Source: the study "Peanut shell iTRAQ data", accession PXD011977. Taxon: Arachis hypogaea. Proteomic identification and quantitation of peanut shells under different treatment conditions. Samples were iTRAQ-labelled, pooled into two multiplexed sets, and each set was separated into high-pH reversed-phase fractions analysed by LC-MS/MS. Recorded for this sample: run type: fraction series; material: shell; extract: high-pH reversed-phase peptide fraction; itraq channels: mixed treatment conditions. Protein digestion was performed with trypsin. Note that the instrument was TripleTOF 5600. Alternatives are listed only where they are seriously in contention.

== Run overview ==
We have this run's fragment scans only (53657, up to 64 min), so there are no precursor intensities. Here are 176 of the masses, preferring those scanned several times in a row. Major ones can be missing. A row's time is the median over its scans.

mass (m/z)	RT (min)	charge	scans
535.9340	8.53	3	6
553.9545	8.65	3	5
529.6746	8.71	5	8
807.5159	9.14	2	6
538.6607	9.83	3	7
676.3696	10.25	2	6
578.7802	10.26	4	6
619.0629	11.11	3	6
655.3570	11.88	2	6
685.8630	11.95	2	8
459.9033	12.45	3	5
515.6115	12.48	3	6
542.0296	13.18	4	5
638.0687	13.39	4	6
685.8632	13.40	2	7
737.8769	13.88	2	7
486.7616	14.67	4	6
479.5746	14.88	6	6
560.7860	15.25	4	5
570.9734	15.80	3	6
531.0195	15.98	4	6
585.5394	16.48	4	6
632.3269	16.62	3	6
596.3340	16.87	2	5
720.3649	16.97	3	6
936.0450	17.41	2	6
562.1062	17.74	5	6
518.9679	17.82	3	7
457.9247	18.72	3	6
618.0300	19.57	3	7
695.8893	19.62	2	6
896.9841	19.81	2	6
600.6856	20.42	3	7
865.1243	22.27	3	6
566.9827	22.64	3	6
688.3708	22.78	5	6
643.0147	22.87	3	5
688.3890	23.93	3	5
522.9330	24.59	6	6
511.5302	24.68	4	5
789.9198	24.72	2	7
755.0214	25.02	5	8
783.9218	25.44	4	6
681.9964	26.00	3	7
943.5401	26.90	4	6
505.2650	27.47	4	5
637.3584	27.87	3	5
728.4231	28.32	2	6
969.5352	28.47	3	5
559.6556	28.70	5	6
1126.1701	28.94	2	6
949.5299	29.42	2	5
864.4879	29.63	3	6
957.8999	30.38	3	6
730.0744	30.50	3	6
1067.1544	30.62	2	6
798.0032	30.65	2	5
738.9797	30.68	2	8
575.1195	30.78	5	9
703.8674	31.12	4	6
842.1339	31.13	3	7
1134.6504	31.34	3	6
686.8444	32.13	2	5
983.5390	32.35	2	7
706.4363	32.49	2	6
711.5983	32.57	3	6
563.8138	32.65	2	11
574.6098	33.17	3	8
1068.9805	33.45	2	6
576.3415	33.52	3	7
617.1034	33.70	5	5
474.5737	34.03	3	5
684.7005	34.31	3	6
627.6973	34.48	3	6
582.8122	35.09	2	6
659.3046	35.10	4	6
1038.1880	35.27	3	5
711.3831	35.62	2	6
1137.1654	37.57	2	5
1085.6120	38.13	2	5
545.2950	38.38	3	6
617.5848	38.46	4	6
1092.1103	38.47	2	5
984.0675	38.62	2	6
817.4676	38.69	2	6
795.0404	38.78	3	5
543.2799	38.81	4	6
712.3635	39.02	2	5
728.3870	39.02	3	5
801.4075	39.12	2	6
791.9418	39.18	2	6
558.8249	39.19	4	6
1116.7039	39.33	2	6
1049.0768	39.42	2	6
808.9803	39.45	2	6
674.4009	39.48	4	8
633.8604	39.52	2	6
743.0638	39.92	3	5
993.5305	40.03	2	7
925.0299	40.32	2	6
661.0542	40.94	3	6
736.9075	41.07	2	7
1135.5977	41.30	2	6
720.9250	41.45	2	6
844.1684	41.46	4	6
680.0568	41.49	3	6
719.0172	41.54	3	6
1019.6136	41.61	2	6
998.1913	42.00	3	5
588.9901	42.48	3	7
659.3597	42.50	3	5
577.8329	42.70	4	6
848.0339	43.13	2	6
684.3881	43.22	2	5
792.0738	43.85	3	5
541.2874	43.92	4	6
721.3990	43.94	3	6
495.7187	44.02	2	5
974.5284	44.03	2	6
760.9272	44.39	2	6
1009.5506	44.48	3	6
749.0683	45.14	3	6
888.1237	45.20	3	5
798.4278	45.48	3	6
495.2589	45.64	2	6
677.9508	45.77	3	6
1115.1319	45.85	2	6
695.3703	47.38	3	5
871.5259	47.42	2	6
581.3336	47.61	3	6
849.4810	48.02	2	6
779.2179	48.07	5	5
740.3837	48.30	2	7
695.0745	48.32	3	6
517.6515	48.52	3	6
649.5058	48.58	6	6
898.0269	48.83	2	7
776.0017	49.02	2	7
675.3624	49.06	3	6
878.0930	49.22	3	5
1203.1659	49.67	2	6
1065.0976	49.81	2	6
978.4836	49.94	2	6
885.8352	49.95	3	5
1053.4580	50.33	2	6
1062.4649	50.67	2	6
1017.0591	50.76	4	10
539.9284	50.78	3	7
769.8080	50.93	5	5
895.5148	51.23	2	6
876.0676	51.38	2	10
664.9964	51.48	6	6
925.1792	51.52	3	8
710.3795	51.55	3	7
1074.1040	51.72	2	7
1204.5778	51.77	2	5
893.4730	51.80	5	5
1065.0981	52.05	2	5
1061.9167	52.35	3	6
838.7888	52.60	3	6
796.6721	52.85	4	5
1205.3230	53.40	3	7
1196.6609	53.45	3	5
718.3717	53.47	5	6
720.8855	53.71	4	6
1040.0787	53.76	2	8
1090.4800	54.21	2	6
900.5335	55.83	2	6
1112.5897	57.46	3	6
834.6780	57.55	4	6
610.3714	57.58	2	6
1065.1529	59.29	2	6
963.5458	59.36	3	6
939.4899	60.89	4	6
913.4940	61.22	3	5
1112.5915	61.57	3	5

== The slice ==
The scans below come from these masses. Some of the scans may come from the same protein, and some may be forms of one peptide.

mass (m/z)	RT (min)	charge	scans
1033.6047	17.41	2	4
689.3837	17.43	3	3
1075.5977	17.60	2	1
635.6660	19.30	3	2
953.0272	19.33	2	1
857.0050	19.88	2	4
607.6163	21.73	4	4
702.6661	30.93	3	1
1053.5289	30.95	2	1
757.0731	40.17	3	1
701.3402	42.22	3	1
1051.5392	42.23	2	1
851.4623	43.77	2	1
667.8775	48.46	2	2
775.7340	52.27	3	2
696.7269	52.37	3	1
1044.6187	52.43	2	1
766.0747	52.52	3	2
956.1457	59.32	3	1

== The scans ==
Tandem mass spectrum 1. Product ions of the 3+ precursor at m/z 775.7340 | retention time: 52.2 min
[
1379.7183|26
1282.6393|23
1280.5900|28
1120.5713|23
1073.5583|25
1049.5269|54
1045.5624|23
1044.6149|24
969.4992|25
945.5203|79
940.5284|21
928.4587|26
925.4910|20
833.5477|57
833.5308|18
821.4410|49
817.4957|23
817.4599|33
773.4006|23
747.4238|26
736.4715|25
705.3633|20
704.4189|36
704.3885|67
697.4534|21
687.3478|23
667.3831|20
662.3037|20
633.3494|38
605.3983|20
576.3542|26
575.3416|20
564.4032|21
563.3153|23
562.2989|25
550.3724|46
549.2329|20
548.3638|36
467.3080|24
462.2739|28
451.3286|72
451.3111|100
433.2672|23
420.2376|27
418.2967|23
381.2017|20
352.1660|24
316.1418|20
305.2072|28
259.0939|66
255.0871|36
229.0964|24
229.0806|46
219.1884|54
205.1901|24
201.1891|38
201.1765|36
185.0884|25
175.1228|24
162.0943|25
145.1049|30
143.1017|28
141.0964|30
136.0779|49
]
Best match: (itraq8)-QEAALQVC(cam)ADLMDLSISR with an M+1 precursor - near certain
Source protein: Pectinesterase (Ahy_A05g025042, A0A445D7V0)
Peaks accounted for: b6 at 945.5203, b4 at 704.3885, y9 at 1049.5269, b3 at 633.3494, b5 at 817.4599, y4 at 462.2739, y11 at 1280.5900, b7 at 1044.6149, b4-NH3 at 687.3478, y10 at 1120.5713, b1 at 433.2672, y5 at 575.3416

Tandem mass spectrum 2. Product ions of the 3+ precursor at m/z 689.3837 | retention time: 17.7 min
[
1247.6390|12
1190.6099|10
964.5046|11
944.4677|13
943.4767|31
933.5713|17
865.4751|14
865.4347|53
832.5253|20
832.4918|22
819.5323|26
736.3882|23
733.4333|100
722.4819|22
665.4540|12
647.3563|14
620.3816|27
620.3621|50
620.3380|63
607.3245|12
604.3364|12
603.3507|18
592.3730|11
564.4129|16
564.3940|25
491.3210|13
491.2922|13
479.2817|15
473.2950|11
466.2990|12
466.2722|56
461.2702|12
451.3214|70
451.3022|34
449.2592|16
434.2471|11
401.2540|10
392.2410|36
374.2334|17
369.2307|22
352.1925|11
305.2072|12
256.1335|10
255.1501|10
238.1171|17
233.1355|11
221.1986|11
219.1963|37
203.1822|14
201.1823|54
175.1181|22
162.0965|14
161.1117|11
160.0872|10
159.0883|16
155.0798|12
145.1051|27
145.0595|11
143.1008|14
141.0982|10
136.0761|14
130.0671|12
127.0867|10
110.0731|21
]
Best match: (itraq8)-SVEIVEGN(deam)GGPGTIK(itraq8) - very likely
Source protein: Bet v I/Major latex protein domain-containing protein (Ahy_B01g055429, A0A445AWB9)
Peaks accounted for: b4 at 733.4333, y1 at 451.3214, b3 at 620.3621, b1 at 392.2410, y5 at 819.5323, y2 at 564.3940, y4 at 722.4819, b5 at 832.4918, y7 at 933.5713, b2 at 491.3210, b10 at 1247.6390, y3 at 665.4540, b2-H2O at 473.2950, b9 at 1190.6099, y5-H2O^2 at 401.2540

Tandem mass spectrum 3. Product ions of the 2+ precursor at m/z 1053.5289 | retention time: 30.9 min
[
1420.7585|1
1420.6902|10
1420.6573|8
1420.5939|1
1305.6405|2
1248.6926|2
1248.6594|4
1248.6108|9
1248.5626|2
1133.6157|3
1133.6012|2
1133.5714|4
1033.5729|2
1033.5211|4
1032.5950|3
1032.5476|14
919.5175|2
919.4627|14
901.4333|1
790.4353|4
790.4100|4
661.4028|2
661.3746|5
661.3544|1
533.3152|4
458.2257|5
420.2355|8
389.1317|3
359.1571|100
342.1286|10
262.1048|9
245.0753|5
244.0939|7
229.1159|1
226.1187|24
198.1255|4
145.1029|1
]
Best match: (itraq8)-DLQEEITDGDVEVPQD - near certain
Source protein: 60S ribosomal protein L12 (Ahy_A03g016877, A0A445E4L8)
Peaks accounted for: y3 at 359.1571, int(PQ) at 226.1187, b6 at 1032.5476, b5 at 919.4627, y3-NH3 at 342.1286, b10 at 1420.6902, y2 at 262.1048, b8 at 1248.6108, b1 at 420.2355, y2-H2O at 244.0939, y2-NH3 at 245.0753, y4 at 458.2257, b3 at 661.3746, b2 at 533.3152, b4 at 790.4353, int(TDGD) at 389.1317, b9 at 1305.6405, b7 at 1133.6012, int(VE) at 229.1159

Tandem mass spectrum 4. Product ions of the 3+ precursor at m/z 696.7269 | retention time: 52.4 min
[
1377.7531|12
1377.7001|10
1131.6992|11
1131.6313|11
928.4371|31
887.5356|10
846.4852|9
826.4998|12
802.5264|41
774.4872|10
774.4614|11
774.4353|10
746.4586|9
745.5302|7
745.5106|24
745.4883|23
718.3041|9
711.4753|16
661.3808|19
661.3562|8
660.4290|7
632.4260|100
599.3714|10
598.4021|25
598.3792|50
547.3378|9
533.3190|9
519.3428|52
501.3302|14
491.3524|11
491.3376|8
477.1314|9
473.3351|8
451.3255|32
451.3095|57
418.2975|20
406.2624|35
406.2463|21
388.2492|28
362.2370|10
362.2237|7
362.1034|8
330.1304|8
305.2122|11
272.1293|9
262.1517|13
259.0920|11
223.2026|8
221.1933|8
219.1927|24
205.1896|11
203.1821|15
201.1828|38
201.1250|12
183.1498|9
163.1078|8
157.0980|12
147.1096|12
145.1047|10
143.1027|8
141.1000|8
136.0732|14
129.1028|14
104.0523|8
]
Best match: (itraq8)-TILLGVDDMDIFK(itraq8) - near certain
Source protein: alpha,alpha-trehalose-phosphate synthase (UDP-forming) (Ahy_A03g015044, A0A445DZI3)
Peaks accounted for: b3 at 632.4260, b2 at 519.3428, y2 at 598.3792, b5 at 802.5264, b1 at 406.2624, y1 at 451.3255, b4 at 745.5106, y3 at 711.4753, b2-H2O at 501.3302, y4 at 826.4998, a2 at 491.3524, cleaved tag at 305.2122, b10 at 1377.7001, int(VDD) at 330.1304, immonium M at 104.0523, int(DDM) at 362.1034

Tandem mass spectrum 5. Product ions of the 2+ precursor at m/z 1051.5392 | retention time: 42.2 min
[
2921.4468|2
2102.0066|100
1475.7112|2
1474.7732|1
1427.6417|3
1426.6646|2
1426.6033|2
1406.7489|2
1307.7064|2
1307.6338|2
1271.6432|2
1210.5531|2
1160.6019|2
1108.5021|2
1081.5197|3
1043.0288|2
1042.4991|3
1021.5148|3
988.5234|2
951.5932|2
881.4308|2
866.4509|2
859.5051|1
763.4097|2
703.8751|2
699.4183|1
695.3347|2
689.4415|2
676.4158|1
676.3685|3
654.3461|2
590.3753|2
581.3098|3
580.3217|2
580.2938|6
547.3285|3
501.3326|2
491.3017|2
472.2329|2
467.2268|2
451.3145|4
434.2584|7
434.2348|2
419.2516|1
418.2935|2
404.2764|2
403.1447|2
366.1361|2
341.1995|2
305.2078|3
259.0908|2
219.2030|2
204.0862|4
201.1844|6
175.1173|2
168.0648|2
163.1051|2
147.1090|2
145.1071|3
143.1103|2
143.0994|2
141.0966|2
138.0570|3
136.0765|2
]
Best match: (itraq8)-ELESEESLWDLYER - near certain
Source protein: Vignain (Ahy_A01g002536, A0A445EQV5)
Peaks accounted for: p at 2102.0066, b1 at 434.2584, b2 at 547.3285, y8 at 1081.5197, p-H2O^2 at 1042.4991, b6 at 1021.5148, b3 at 676.3685, y1 at 175.1173, b4 at 763.4097, y9 at 1210.5531, y6 at 881.4308, y11 at 1426.6646, immonium Y at 136.0765, y3 at 467.2268, y5 at 695.3347

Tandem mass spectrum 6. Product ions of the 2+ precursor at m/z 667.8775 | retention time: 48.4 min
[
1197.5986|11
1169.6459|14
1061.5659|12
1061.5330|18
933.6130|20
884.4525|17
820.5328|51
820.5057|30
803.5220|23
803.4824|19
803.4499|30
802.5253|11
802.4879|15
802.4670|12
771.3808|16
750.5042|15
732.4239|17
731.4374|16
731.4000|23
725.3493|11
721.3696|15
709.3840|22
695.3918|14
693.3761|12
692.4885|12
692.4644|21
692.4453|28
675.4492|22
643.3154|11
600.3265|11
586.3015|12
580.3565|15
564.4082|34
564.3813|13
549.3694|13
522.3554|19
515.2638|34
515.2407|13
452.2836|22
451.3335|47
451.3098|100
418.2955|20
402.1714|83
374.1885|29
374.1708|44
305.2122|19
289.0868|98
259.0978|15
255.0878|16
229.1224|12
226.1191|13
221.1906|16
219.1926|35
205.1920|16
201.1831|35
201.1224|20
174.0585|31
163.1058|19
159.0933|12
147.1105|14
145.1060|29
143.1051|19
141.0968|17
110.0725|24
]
Best match: (ac)-MDLIQQLK(itraq8) - near certain
Source protein: TLC domain-containing protein (Ahy_A01g004051, A0A445EV45)
Peaks accounted for: y1 at 451.3098, b2 at 289.0868, b3 at 402.1714, y4 at 820.5328, a3 at 374.1708, y2 at 564.4082, b4 at 515.2638, b1 at 174.0585, y3-NH3 at 675.4492, y3 at 692.4644, y5 at 933.6130, cleaved tag at 305.2122, y4-NH3 at 803.4824, b7 at 884.4525, b6 at 771.3808, b5 at 643.3154

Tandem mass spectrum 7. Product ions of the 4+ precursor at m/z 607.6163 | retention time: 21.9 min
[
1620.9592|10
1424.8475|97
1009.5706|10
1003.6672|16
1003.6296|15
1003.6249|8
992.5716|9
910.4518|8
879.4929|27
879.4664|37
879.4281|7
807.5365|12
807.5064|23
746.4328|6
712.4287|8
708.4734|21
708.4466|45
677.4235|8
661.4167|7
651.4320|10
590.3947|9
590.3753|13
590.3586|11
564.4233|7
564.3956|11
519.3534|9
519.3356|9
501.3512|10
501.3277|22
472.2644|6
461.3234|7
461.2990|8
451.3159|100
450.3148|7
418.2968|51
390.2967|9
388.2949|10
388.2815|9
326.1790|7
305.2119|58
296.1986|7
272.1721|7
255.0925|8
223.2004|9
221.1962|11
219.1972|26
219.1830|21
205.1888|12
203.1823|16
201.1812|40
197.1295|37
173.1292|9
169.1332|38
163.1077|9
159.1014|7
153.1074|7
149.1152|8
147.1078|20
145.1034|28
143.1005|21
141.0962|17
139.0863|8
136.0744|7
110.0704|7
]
Best match: (itraq8)-ITASSDLK(itraq8)PVVGSIK(itraq8) - near certain
Source protein: Pectinesterase (Ahy_A05g025042, A0A445D7V0)
Peaks accounted for: y1 at 451.3159, b8 at 1424.8475, cleaved tag at 305.2119, b1 at 418.2968, y4 at 708.4466, b6 at 879.4664, b2-H2O at 501.3277, y7 at 1003.6296, b3 at 590.3753, y5 at 807.5365, y2 at 564.3956, y3 at 651.4320, b10 at 1620.9592, a1 at 390.2967, b2 at 519.3356, b7 at 992.5716, b4 at 677.4235, int(DLK(itraq8)) at 661.4167, b5-H2O at 746.4328

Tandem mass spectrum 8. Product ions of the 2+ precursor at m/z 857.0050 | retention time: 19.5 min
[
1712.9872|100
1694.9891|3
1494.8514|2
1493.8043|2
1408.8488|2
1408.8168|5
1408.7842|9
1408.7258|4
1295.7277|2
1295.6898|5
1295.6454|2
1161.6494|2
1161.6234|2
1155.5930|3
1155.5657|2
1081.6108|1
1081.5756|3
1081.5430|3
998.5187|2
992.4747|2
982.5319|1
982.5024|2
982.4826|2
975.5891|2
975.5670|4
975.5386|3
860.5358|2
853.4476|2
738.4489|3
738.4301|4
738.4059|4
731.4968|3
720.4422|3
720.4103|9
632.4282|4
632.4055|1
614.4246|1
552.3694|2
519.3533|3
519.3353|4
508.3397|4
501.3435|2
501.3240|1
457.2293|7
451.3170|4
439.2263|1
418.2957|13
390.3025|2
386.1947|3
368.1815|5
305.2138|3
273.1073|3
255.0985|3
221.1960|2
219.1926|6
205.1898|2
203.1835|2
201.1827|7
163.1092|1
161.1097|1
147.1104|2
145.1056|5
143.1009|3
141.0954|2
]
Best match: (itraq8)-LTIVEDGETK(itraq8) - near certain
Source protein: Bet v I/Major latex protein domain-containing protein (Ahy_B01g055429, A0A445AWB9)
Peaks accounted for: p at 1712.9872, b1 at 418.2957, y4-H2O at 720.4103, int(IVED) at 457.2293, y9 at 1295.6898, b3 at 632.4282, b6 at 975.5670, y1 at 451.3170, y4 at 738.4301, b4 at 731.4968, cleaved tag at 305.2138, b2 at 519.3533, y7 at 1081.5756, y2 at 552.3694, b8 at 1161.6234, b5 at 860.5358, y5 at 853.4476, a1 at 390.3025, b2-H2O at 501.3435, y6 at 982.5024, b3-H2O at 614.4246

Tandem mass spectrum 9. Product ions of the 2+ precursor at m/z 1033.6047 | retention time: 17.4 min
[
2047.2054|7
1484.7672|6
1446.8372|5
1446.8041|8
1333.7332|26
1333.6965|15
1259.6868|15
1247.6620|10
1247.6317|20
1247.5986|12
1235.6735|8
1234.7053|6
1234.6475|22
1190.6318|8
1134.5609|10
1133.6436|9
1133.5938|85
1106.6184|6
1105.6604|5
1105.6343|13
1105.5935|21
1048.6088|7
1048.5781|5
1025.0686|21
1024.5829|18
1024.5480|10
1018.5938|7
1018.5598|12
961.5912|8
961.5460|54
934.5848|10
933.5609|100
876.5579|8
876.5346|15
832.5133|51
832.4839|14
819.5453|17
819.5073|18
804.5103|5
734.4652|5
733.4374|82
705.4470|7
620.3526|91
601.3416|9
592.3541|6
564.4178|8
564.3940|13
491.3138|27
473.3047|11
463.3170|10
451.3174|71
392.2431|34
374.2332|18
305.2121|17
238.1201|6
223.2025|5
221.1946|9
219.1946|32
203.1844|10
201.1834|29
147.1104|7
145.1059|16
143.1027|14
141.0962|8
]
The same neutral mass as scan 2, in a different charge state and at about the same time. Recurring here: scan 2's b2, b3, b4, b9, b10, y1, y2 and y7.
Best match: (itraq8)-SVEIVEGN(deam)GGPGTIK(itraq8) - very likely
Source protein: Bet v I/Major latex protein domain-containing protein (Ahy_B01g055429, A0A445AWB9)
Peaks accounted for: y7 at 933.5609, b3 at 620.3526, b8 at 1133.5938, b4 at 733.4374, y1 at 451.3174, b6 at 961.5460, b5 at 832.5133, b1 at 392.2431, b2 at 491.3138, y11 at 1333.7332, y10 at 1234.6475, a8 at 1105.5935, p-NH3^2 at 1025.0686, b10 at 1247.6317, p-H2O^2 at 1024.5829, cleaved tag at 305.2121, y6 at 876.5346, y9 at 1105.6343, y2 at 564.3940, b7 at 1018.5598, b2-H2O at 473.3047, a2 at 463.3170, b9 at 1190.6318, y12 at 1446.8041, y4-NH3 at 705.4470, y8 at 1048.6088, b13-H2O at 1484.7672, a3 at 592.3541, a5 at 804.5103

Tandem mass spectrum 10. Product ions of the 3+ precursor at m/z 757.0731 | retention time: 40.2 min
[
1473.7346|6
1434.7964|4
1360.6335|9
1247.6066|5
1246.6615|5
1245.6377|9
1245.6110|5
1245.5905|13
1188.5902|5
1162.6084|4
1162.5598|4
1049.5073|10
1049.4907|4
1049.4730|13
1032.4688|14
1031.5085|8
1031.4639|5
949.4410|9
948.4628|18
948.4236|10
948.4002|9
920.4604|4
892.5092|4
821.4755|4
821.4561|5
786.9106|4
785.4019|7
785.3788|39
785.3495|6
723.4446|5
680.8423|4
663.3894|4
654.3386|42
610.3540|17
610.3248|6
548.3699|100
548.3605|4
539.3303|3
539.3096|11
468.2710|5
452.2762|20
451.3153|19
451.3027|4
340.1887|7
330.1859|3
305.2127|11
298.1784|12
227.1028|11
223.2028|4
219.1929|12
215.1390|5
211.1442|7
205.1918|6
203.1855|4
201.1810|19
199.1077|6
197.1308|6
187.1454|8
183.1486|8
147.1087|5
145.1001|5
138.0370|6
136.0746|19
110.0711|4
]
Best match: (itraq8)-FSDMYTLTIASADPK(itraq8) with an M+1 precursor - very likely
Source protein: Signal peptidase complex subunit 2 (Ahy_B07g087867, A0A444YD49)
Peaks accounted for: y2 at 548.3699, b3 at 654.3386, b4 at 785.3788, b1 at 452.2762, y1 at 451.3153, immonium Y at 136.0746, y9^2 at 610.3540, b6-H2O M+1 at 1032.4688, b2 at 539.3096, cleaved tag at 305.2127, int(TL-CO) at 187.1454, b8-H2O at 1245.6110, b6-H2O at 1031.4639, int(TL) at 215.1390, y6 at 892.5092, b7 at 1162.5598, y3 at 663.3894, y5 at 821.4755, b6 at 1049.4907

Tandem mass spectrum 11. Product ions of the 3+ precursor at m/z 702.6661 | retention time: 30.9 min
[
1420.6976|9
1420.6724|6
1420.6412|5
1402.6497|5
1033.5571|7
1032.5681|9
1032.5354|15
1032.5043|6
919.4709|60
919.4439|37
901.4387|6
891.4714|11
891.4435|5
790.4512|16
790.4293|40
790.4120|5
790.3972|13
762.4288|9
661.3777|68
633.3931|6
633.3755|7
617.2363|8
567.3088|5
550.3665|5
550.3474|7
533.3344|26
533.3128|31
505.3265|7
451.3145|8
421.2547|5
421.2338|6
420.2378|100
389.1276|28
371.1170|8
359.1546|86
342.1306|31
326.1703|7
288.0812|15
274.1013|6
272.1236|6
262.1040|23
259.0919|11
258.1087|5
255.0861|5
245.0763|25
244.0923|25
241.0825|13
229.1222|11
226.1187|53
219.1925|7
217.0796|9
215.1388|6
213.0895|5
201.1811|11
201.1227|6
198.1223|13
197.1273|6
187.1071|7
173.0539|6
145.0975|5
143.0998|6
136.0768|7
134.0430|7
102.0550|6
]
The same neutral mass as scan 3, at another charge and at about the same time. Recurring here: scan 3's b1, b3, b4, b5, b6, b10, y2 and y3.
Best match: (itraq8)-DLQEEITDGDVEVPQD - near certain
Source protein: 60S ribosomal protein L12 (Ahy_A03g016877, A0A445E4L8)
Peaks accounted for: b1 at 420.2378, y3 at 359.1546, b3 at 661.3777, b5 at 919.4709, int(PQ) at 226.1187, b4 at 790.4293, y3-NH3 at 342.1306, int(TDGD) at 389.1276, y2-NH3 at 245.0763, y2-H2O at 244.0923, y2 at 262.1040, int(DGD) at 288.0812, b6 at 1032.5354, int(PQ-CO) at 198.1223, int(EE-H2O) at 241.0825, a5 at 891.4714, int(EE) at 259.0919, a4 at 762.4288, int(TD) at 217.0796, a2 at 505.3265, y1 at 134.0430, int(EVP) at 326.1703, int(IT) at 215.1388, int(GDV) at 272.1236, int(TDG) at 274.1013, a3 at 633.3931, int(VP) at 197.1273, b10 at 1420.6724, immonium E at 102.0550, int(DG) at 173.0539, int(QE) at 258.1087, b10-H2O at 1402.6497

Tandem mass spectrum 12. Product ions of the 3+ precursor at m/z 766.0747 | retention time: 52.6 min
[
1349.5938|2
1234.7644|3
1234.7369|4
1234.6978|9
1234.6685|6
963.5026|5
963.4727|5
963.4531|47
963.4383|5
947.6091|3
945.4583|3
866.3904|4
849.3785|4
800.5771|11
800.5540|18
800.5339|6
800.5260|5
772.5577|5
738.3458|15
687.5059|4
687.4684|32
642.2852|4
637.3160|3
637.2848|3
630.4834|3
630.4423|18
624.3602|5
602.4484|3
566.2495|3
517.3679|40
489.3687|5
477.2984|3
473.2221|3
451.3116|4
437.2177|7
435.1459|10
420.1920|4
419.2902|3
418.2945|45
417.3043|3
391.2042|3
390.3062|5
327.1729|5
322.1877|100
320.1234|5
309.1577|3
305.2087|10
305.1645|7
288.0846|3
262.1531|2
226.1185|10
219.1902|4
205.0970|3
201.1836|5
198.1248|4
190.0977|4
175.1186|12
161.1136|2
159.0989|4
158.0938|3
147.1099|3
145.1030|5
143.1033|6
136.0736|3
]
Best match: (itraq8)-IVIGLFGDDVPQTAEN(deam)FR - near certain
Source protein: peptidylprolyl isomerase (Ahy_A09g041695, A0A445BDL3)
Peaks accounted for: y2 at 322.1877, y8 at 963.4531, b1 at 418.2945, b2 at 517.3679, b4 at 687.4684, b5 at 800.5540, b3 at 630.4423, y6 at 738.3458, y1 at 175.1186, int(PQ) at 226.1185, b9 at 1234.6978, y2-NH3 at 305.1645, y3 at 437.2177, int(FGD) at 320.1234, a5 at 772.5577, a2 at 489.3687, a1 at 390.3062, y7-NH3 at 849.3785, int(PQ-CO) at 198.1248, y3-NH3 at 420.1920, y7 at 866.3904, a3 at 602.4484, y5 at 637.2848, int(FG) at 205.0970, y1-NH3 at 158.0938, y8-H2O^2 at 473.2221, b6 at 947.6091, y4 at 566.2495, int(GDD) at 288.0846, y8-H2O at 945.4583, y12 at 1349.5938

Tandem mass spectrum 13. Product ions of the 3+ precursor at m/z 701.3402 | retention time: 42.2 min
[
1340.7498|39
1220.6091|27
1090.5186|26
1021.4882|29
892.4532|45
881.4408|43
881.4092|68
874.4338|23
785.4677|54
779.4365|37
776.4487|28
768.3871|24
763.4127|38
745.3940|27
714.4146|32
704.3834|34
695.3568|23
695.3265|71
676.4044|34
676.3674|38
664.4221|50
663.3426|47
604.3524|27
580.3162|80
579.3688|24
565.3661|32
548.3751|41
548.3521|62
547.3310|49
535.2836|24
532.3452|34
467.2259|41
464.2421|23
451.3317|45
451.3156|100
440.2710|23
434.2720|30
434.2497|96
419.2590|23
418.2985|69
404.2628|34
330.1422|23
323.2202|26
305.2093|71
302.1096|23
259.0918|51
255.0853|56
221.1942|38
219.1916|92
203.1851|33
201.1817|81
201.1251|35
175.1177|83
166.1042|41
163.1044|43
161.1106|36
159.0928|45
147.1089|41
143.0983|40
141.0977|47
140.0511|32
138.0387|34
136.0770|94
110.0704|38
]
The same neutral mass as scan 5, at another charge and at about the same time. Shared peaks include scan 5's b1, b2, b3, b4, y1, y3 and y5.
Best match: (itraq8)-ELESEESLWDLYER - near certain
Source protein: Vignain (Ahy_A01g002536, A0A445EQV5)
Peaks accounted for: b1 at 434.2497, immonium Y at 136.0770, y1 at 175.1177, y4 at 580.3162, y5 at 695.3265, cleaved tag at 305.2093, y6 at 881.4092, b2 at 547.3310, immonium W at 159.0928, b5 at 892.4532, y3 at 467.2259, b3 at 676.3674, b4 at 763.4127, b6 at 1021.4882, b4-H2O at 745.3940, b7-H2O at 1090.5186, b5-H2O at 874.4338

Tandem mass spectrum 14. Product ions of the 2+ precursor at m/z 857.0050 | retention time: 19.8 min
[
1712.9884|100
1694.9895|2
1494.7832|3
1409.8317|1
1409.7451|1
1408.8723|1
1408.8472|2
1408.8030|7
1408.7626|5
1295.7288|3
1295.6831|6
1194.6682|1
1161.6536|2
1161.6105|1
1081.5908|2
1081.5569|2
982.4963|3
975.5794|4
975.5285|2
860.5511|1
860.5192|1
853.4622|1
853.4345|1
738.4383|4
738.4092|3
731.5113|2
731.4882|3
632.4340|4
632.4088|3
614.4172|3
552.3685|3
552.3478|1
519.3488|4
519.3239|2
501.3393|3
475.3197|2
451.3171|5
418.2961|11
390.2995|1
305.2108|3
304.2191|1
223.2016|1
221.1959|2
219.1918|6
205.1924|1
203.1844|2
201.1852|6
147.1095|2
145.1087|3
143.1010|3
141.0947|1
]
Same precursor as scan 8 and at about the same time. The peaks in common include that scan's b8, y1, y2, y4, y5, y6, y7 and y9.
Best match: (itraq8)-LTIVEDGETK(itraq8) - near certain
Source protein: Bet v I/Major latex protein domain-containing protein (Ahy_B01g055429, A0A445AWB9)
Peaks accounted for: p at 1712.9884, b1 at 418.2961, y9 at 1295.6831, y1 at 451.3171, y4 at 738.4383, b2 at 519.3488, b6 at 975.5794, b3 at 632.4340, b2-H2O at 501.3393, y6 at 982.4963, b4 at 731.4882, b3-H2O at 614.4172, y2 at 552.3685, y7 at 1081.5569, a1 at 390.2995, y5 at 853.4622, b5 at 860.5511, b8 at 1161.6105, y8 at 1194.6682

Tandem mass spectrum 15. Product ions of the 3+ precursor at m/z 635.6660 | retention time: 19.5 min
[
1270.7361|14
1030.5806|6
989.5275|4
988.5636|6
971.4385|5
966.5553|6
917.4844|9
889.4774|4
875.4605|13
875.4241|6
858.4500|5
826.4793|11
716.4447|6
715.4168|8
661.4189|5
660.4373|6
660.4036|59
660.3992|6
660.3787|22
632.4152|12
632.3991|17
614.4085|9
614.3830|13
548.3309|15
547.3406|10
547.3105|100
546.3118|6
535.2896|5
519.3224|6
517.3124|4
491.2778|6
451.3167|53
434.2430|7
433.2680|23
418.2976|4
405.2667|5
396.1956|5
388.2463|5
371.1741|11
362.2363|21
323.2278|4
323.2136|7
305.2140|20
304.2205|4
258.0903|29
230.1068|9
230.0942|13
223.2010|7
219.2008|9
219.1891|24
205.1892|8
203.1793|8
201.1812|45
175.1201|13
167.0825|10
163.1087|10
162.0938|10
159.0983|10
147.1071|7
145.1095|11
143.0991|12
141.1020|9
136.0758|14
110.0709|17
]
Best match: (itraq8)-GANIPC(cam)LC(cam)TYK(itraq8) - near certain
Source protein: Bifunctional inhibitor/plant lipid transfer protein/seed storage helical domain-containing protein (Ahy_B07g088739, A0A444YFA6)
Peaks accounted for: b3 at 547.3105, y1 at 451.3167, b2 at 433.2680, b1 at 362.2363, cleaved tag at 305.2140, immonium Y at 136.0758, y2 at 614.3830, y4 at 875.4605, int(IPC(cam)) at 371.1741, b6 at 917.4844, y3 at 715.4168, a3 at 519.3224, b4 at 660.3992, y5 at 988.5636, b7 at 1030.5806, y4-NH3 at 858.4500

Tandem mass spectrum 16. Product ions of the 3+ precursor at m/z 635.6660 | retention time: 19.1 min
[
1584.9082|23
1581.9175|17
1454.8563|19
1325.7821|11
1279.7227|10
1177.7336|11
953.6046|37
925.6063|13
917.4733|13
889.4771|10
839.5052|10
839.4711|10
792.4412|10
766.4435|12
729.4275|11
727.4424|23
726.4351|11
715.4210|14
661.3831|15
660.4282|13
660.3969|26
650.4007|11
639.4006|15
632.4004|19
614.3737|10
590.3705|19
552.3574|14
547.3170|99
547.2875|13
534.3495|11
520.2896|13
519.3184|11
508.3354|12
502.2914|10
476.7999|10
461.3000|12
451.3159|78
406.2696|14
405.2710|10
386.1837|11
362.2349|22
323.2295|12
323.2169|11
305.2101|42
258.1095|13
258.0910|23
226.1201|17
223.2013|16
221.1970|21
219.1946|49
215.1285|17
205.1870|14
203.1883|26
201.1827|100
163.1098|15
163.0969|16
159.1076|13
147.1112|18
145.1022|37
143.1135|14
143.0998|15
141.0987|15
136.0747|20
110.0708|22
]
The same precursor as scan 15 and at about the same time. The peaks in common include scan 15's b1, b3, b4, b6, y1, y2 and y3.
Best match: (itraq8)-GANIPC(cam)LC(cam)TYK(itraq8) - near certain
Source protein: Bifunctional inhibitor/plant lipid transfer protein/seed storage helical domain-containing protein (Ahy_B07g088739, A0A444YFA6)
Peaks accounted for: b3 at 547.3170, y1 at 451.3159, cleaved tag at 305.2101, b4 at 660.3969, b1 at 362.2349, immonium Y at 136.0747, a4 at 632.4004, y3 at 715.4210, b6 at 917.4733, a3 at 519.3184, y2 at 614.3737, a6 at 889.4771, a2 at 405.2710

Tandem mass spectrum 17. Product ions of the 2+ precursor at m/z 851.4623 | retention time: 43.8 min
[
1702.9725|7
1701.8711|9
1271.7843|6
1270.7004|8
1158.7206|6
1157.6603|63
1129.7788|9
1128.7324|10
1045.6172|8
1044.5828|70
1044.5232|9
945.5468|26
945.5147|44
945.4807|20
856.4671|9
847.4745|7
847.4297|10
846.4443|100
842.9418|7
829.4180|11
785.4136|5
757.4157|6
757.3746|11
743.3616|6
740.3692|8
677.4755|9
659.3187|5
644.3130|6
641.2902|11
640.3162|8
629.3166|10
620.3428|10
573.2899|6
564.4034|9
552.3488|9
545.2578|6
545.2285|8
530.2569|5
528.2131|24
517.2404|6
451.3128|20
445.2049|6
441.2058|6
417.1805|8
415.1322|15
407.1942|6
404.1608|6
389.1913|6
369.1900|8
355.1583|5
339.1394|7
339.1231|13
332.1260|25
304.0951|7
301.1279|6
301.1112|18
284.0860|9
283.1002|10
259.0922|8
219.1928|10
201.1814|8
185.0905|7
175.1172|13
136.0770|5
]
Best match: QGDMLLVVPEGAFAVR - very likely
Source protein: DUF642 domain-containing protein (Ahy_A06g030368, A0A445CVZ8)
Peaks accounted for: y8 at 846.4443, y10 at 1044.5828, y11 at 1157.6603, y9 at 945.5147, b5-NH3 at 528.2131, b3 at 301.1112, b4-NH3 at 415.1322, y1 at 175.1172, y8-NH3 at 829.4180, b6-NH3 at 641.2902, b7 at 757.3746, y6 at 620.3428, b3-H2O at 283.1002, b3-NH3 at 284.0860, b8 at 856.4671, int(GDML) at 417.1805, b6-H2O at 640.3162, b5 at 545.2285, b7-NH3 at 740.3692, int(GDM) at 304.0951, p-NH3^2 at 842.9418, a5 at 517.2404, int(PEGA) at 355.1583

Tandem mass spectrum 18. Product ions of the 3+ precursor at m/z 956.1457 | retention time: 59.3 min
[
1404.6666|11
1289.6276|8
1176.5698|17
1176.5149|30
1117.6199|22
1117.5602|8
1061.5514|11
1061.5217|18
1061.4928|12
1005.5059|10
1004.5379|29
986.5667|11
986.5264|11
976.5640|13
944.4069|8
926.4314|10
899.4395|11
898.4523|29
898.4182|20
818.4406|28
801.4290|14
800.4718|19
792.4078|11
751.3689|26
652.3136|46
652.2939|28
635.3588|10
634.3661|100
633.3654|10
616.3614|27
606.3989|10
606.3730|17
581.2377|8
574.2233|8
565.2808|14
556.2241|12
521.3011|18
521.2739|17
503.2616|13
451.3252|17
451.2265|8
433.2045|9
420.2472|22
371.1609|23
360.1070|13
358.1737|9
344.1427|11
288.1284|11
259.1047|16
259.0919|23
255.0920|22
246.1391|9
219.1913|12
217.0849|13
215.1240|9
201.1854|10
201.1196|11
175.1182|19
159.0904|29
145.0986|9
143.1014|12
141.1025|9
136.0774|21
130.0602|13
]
Best match: (itraq8)-DTLPSWLTDEDLDYFVSNFER - near certain
Source protein: soluble epoxide hydrolase (Ahy_B06g080999, A0A444YJW9)
Peaks accounted for: b3 at 634.3661, y5 at 652.3136, y9 at 1176.5149, immonium W at 159.0904, b6 at 1004.5379, y7 at 898.4523, b5 at 818.4406, b3-H2O at 616.3614, y6 at 751.3689, b1 at 420.2472, b7 at 1117.6199, immonium Y at 136.0774, y1 at 175.1182, a3 at 606.3730, y4 at 565.2808, int(DED) at 360.1070, y8 at 1061.4928, b6-H2O at 986.5264, y11 at 1404.6666, int(DLD) at 344.1427, y10 at 1289.6276, y3 at 451.2265

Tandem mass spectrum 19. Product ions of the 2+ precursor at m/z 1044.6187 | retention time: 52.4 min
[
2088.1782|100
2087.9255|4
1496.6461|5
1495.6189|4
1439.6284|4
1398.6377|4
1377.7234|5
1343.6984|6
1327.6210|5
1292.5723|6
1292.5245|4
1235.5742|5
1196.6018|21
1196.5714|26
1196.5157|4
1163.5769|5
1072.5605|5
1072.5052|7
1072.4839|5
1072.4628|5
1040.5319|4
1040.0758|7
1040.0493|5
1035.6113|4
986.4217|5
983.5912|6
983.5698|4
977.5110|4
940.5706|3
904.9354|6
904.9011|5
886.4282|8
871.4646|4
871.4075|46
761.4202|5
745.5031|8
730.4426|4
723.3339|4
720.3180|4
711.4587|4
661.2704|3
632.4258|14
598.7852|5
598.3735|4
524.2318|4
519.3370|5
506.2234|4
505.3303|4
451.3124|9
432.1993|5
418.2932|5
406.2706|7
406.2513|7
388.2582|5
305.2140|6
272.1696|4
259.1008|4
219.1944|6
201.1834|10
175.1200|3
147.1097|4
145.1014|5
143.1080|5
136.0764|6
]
Same neutral mass as scan 4, at another charge and at about the same time. Recurring here: scan 4's b1, b2, b3, b4, b10, y2 and y3.
Best match: (itraq8)-TILLGVDDMDIFK(itraq8) - very likely
Source protein: alpha,alpha-trehalose-phosphate synthase (UDP-forming) (Ahy_A03g015044, A0A445DZI3)
Peaks accounted for: p at 2088.1782, b3 at 632.4258, y1 at 451.3124, b4 at 745.5031, b1 at 406.2513, y9 at 1343.6984, b2 at 519.3370, b10 at 1377.7234, y6 at 1072.5605, y3 at 711.4587, y2 at 598.3735, p-H2O^2 at 1035.6113

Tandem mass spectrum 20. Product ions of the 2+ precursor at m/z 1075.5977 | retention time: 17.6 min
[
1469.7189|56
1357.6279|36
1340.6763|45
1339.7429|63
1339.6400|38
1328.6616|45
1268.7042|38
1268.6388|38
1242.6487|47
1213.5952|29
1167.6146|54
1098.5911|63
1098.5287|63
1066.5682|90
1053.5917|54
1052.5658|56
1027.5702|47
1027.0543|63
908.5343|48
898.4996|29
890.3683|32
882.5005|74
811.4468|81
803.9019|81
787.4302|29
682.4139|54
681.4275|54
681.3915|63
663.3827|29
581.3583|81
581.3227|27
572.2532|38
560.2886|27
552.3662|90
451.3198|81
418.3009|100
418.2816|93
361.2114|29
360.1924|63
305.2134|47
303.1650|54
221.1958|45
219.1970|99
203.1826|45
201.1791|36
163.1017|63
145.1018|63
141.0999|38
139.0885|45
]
Best match: (itraq8)-LYTEATDGSNIETK(itraq8) - near certain
Source protein: alpha,alpha-trehalose-phosphate synthase (UDP-forming) (Ahy_A03g015044, A0A445DZI3)
Peaks accounted for: b1 at 418.3009, y2 at 552.3662, p-H2O^2 at 1066.5682, y1 at 451.3198, b4 at 811.4468, b2 at 581.3583, b5 at 882.5005, b11 at 1469.7189, b3 at 682.4139, y8 at 1167.6146, y5 at 908.5343, cleaved tag at 305.2134, y9 at 1268.6388, b10-NH3 at 1339.6400

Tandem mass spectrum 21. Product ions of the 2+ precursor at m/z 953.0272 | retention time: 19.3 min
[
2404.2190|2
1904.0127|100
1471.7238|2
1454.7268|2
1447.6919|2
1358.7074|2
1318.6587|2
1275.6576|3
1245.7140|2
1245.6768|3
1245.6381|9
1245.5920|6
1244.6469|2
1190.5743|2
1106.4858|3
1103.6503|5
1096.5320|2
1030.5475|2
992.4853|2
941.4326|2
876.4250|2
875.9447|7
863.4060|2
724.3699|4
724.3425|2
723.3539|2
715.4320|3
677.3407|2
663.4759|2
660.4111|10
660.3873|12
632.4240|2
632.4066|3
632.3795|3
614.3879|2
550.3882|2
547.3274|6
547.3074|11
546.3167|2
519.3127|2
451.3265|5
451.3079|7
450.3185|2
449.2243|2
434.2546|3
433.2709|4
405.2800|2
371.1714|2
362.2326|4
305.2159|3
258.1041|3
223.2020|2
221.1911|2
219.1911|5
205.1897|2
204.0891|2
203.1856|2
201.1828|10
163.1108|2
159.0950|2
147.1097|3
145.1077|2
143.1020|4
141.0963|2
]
The same neutral mass as scan 15, at another charge and at about the same time. Shared peaks include that scan's b1, b2, b3, b4, y1, y2 and y3.
Best match: (itraq8)-GANIPC(cam)LC(cam)TYK(itraq8) - near certain
Source protein: Bifunctional inhibitor/plant lipid transfer protein/seed storage helical domain-containing protein (Ahy_B07g088739, A0A444YFA6)
Peaks accounted for: b4 at 660.3873, b3 at 547.3074, y7 at 1245.6381, y1 at 451.3265, b1 at 362.2326, b2 at 433.2709, a4 at 632.4066, y3 at 715.4320, y2 at 614.3879, b10 at 1454.7268, y8 at 1358.7074, b7 at 1030.5475, a2 at 405.2800, b8 at 1190.5743, a3 at 519.3127

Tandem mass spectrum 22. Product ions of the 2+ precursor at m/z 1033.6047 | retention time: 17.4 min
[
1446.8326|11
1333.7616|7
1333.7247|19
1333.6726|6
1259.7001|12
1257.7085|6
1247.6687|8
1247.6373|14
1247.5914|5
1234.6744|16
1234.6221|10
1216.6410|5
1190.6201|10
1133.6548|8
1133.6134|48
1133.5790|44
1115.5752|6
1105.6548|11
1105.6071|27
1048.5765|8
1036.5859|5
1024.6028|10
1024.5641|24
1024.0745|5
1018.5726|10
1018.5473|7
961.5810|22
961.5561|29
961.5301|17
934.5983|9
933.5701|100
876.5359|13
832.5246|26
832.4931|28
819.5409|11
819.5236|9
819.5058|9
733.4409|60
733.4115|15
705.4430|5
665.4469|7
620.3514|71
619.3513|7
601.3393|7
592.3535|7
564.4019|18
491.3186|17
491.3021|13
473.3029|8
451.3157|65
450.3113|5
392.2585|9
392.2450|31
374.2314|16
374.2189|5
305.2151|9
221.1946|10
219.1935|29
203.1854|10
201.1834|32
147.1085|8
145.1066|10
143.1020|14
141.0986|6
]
Same precursor as scan 9 and at about the same time. Recurring here: that scan's b10, y1, y2, y6, y7, y10, y11 and y12.
Best match: (itraq8)-SVEIVEGN(deam)GGPGTIK(itraq8) - very likely
Source protein: Bet v I/Major latex protein domain-containing protein (Ahy_B01g055429, A0A445AWB9)
Peaks accounted for: y7 at 933.5701, b3 at 620.3514, y1 at 451.3157, b4 at 733.4409, b8 at 1133.6134, b1 at 392.2450, b6 at 961.5561, b5 at 832.4931, y9 at 1105.6071, p-H2O^2 at 1024.5641, y11 at 1333.7247, y2 at 564.4019, b2 at 491.3186, y10 at 1234.6744, b10 at 1247.6373, y6 at 876.5359, y12 at 1446.8326, b9 at 1190.6201, b7 at 1018.5726, cleaved tag at 305.2151, y5 at 819.5236, b2-H2O at 473.3029, y8 at 1048.5765, a3 at 592.3535, y3 at 665.4469, b8-H2O at 1115.5752, y4-NH3 at 705.4430, y10-H2O at 1216.6410

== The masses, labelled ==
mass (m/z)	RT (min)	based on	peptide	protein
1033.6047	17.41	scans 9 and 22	(itraq8)-SVEIVEGN(deam)GGPGTIK(itraq8)	Bet v I/Major latex protein domain-containing protein (A0A445AWB9)
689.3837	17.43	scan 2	(itraq8)-SVEIVEGN(deam)GGPGTIK(itraq8)	Bet v I/Major latex protein domain-containing protein (A0A445AWB9)
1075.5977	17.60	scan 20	(itraq8)-LYTEATDGSNIETK(itraq8)	alpha,alpha-trehalose-phosphate synthase (UDP-forming) (A0A445DZI3)
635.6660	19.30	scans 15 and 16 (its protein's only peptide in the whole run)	(itraq8)-GANIPC(cam)LC(cam)TYK(itraq8)	Bifunctional inhibitor/plant lipid transfer protein/seed storage helical domain-containing protein (A0A444YFA6) (rests on one peptide)
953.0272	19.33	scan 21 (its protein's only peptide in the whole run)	(itraq8)-GANIPC(cam)LC(cam)TYK(itraq8)	Bifunctional inhibitor/plant lipid transfer protein/seed storage helical domain-containing protein (A0A444YFA6) (rests on one peptide)
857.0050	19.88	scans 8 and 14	(itraq8)-LTIVEDGETK(itraq8)	Bet v I/Major latex protein domain-containing protein (A0A445AWB9)
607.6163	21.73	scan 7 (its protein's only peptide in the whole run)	(itraq8)-ITASSDLK(itraq8)PVVGSIK(itraq8)	Pectinesterase (A0A445D7V0) (rests on one peptide)
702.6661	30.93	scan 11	(itraq8)-DLQEEITDGDVEVPQD	60S ribosomal protein L12 (A0A445E4L8)
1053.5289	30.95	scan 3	(itraq8)-DLQEEITDGDVEVPQD	60S ribosomal protein L12 (A0A445E4L8)
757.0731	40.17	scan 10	(itraq8)-FSDMYTLTIASADPK(itraq8) with an M+1 precursor	Signal peptidase complex subunit 2 (A0A444YD49)
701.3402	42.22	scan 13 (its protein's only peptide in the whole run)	(itraq8)-ELESEESLWDLYER	Vignain (A0A445EQV5) (rests on one peptide)
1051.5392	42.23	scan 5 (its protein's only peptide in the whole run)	(itraq8)-ELESEESLWDLYER	Vignain (A0A445EQV5) (rests on one peptide)
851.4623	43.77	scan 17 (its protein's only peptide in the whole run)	QGDMLLVVPEGAFAVR	DUF642 domain-containing protein (A0A445CVZ8) (rests on one peptide)
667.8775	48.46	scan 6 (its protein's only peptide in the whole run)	(ac)-MDLIQQLK(itraq8)	TLC domain-containing protein (A0A445EV45) (rests on one peptide)
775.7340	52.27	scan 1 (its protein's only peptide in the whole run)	(itraq8)-QEAALQVC(cam)ADLMDLSISR with an M+1 precursor	Pectinesterase (A0A445D7V0) (rests on one peptide)
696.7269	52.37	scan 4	(itraq8)-TILLGVDDMDIFK(itraq8)	alpha,alpha-trehalose-phosphate synthase (UDP-forming) (A0A445DZI3)
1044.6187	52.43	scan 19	(itraq8)-TILLGVDDMDIFK(itraq8)	alpha,alpha-trehalose-phosphate synthase (UDP-forming) (A0A445DZI3)
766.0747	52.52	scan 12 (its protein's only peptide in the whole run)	(itraq8)-IVIGLFGDDVPQTAEN(deam)FR	peptidylprolyl isomerase (A0A445BDL3) (rests on one peptide)
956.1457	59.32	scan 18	(itraq8)-DTLPSWLTDEDLDYFVSNFER	soluble epoxide hydrolase (A0A444YJW9)

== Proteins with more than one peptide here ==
- Scans 1 and 7: 2 peptides of Pectinesterase (Ahy_A05g025042, A0A445D7V0). These scans cover residues 116-133 and 438-452 of its 553 residues.
- Scans 2, 8, 9, 14 and 22: 2 peptides of Bet v I/Major latex protein domain-containing protein (Ahy_B01g055429, A0A445AWB9). These scans cover residues 39-53 and 55-64 of its 253 residues.
- Scans 4, 19 and 20: 2 peptides of alpha,alpha-trehalose-phosphate synthase (UDP-forming) (Ahy_A03g015044, A0A445DZI3). These scans cover residues 338-350 and 692-705 of its 865 residues.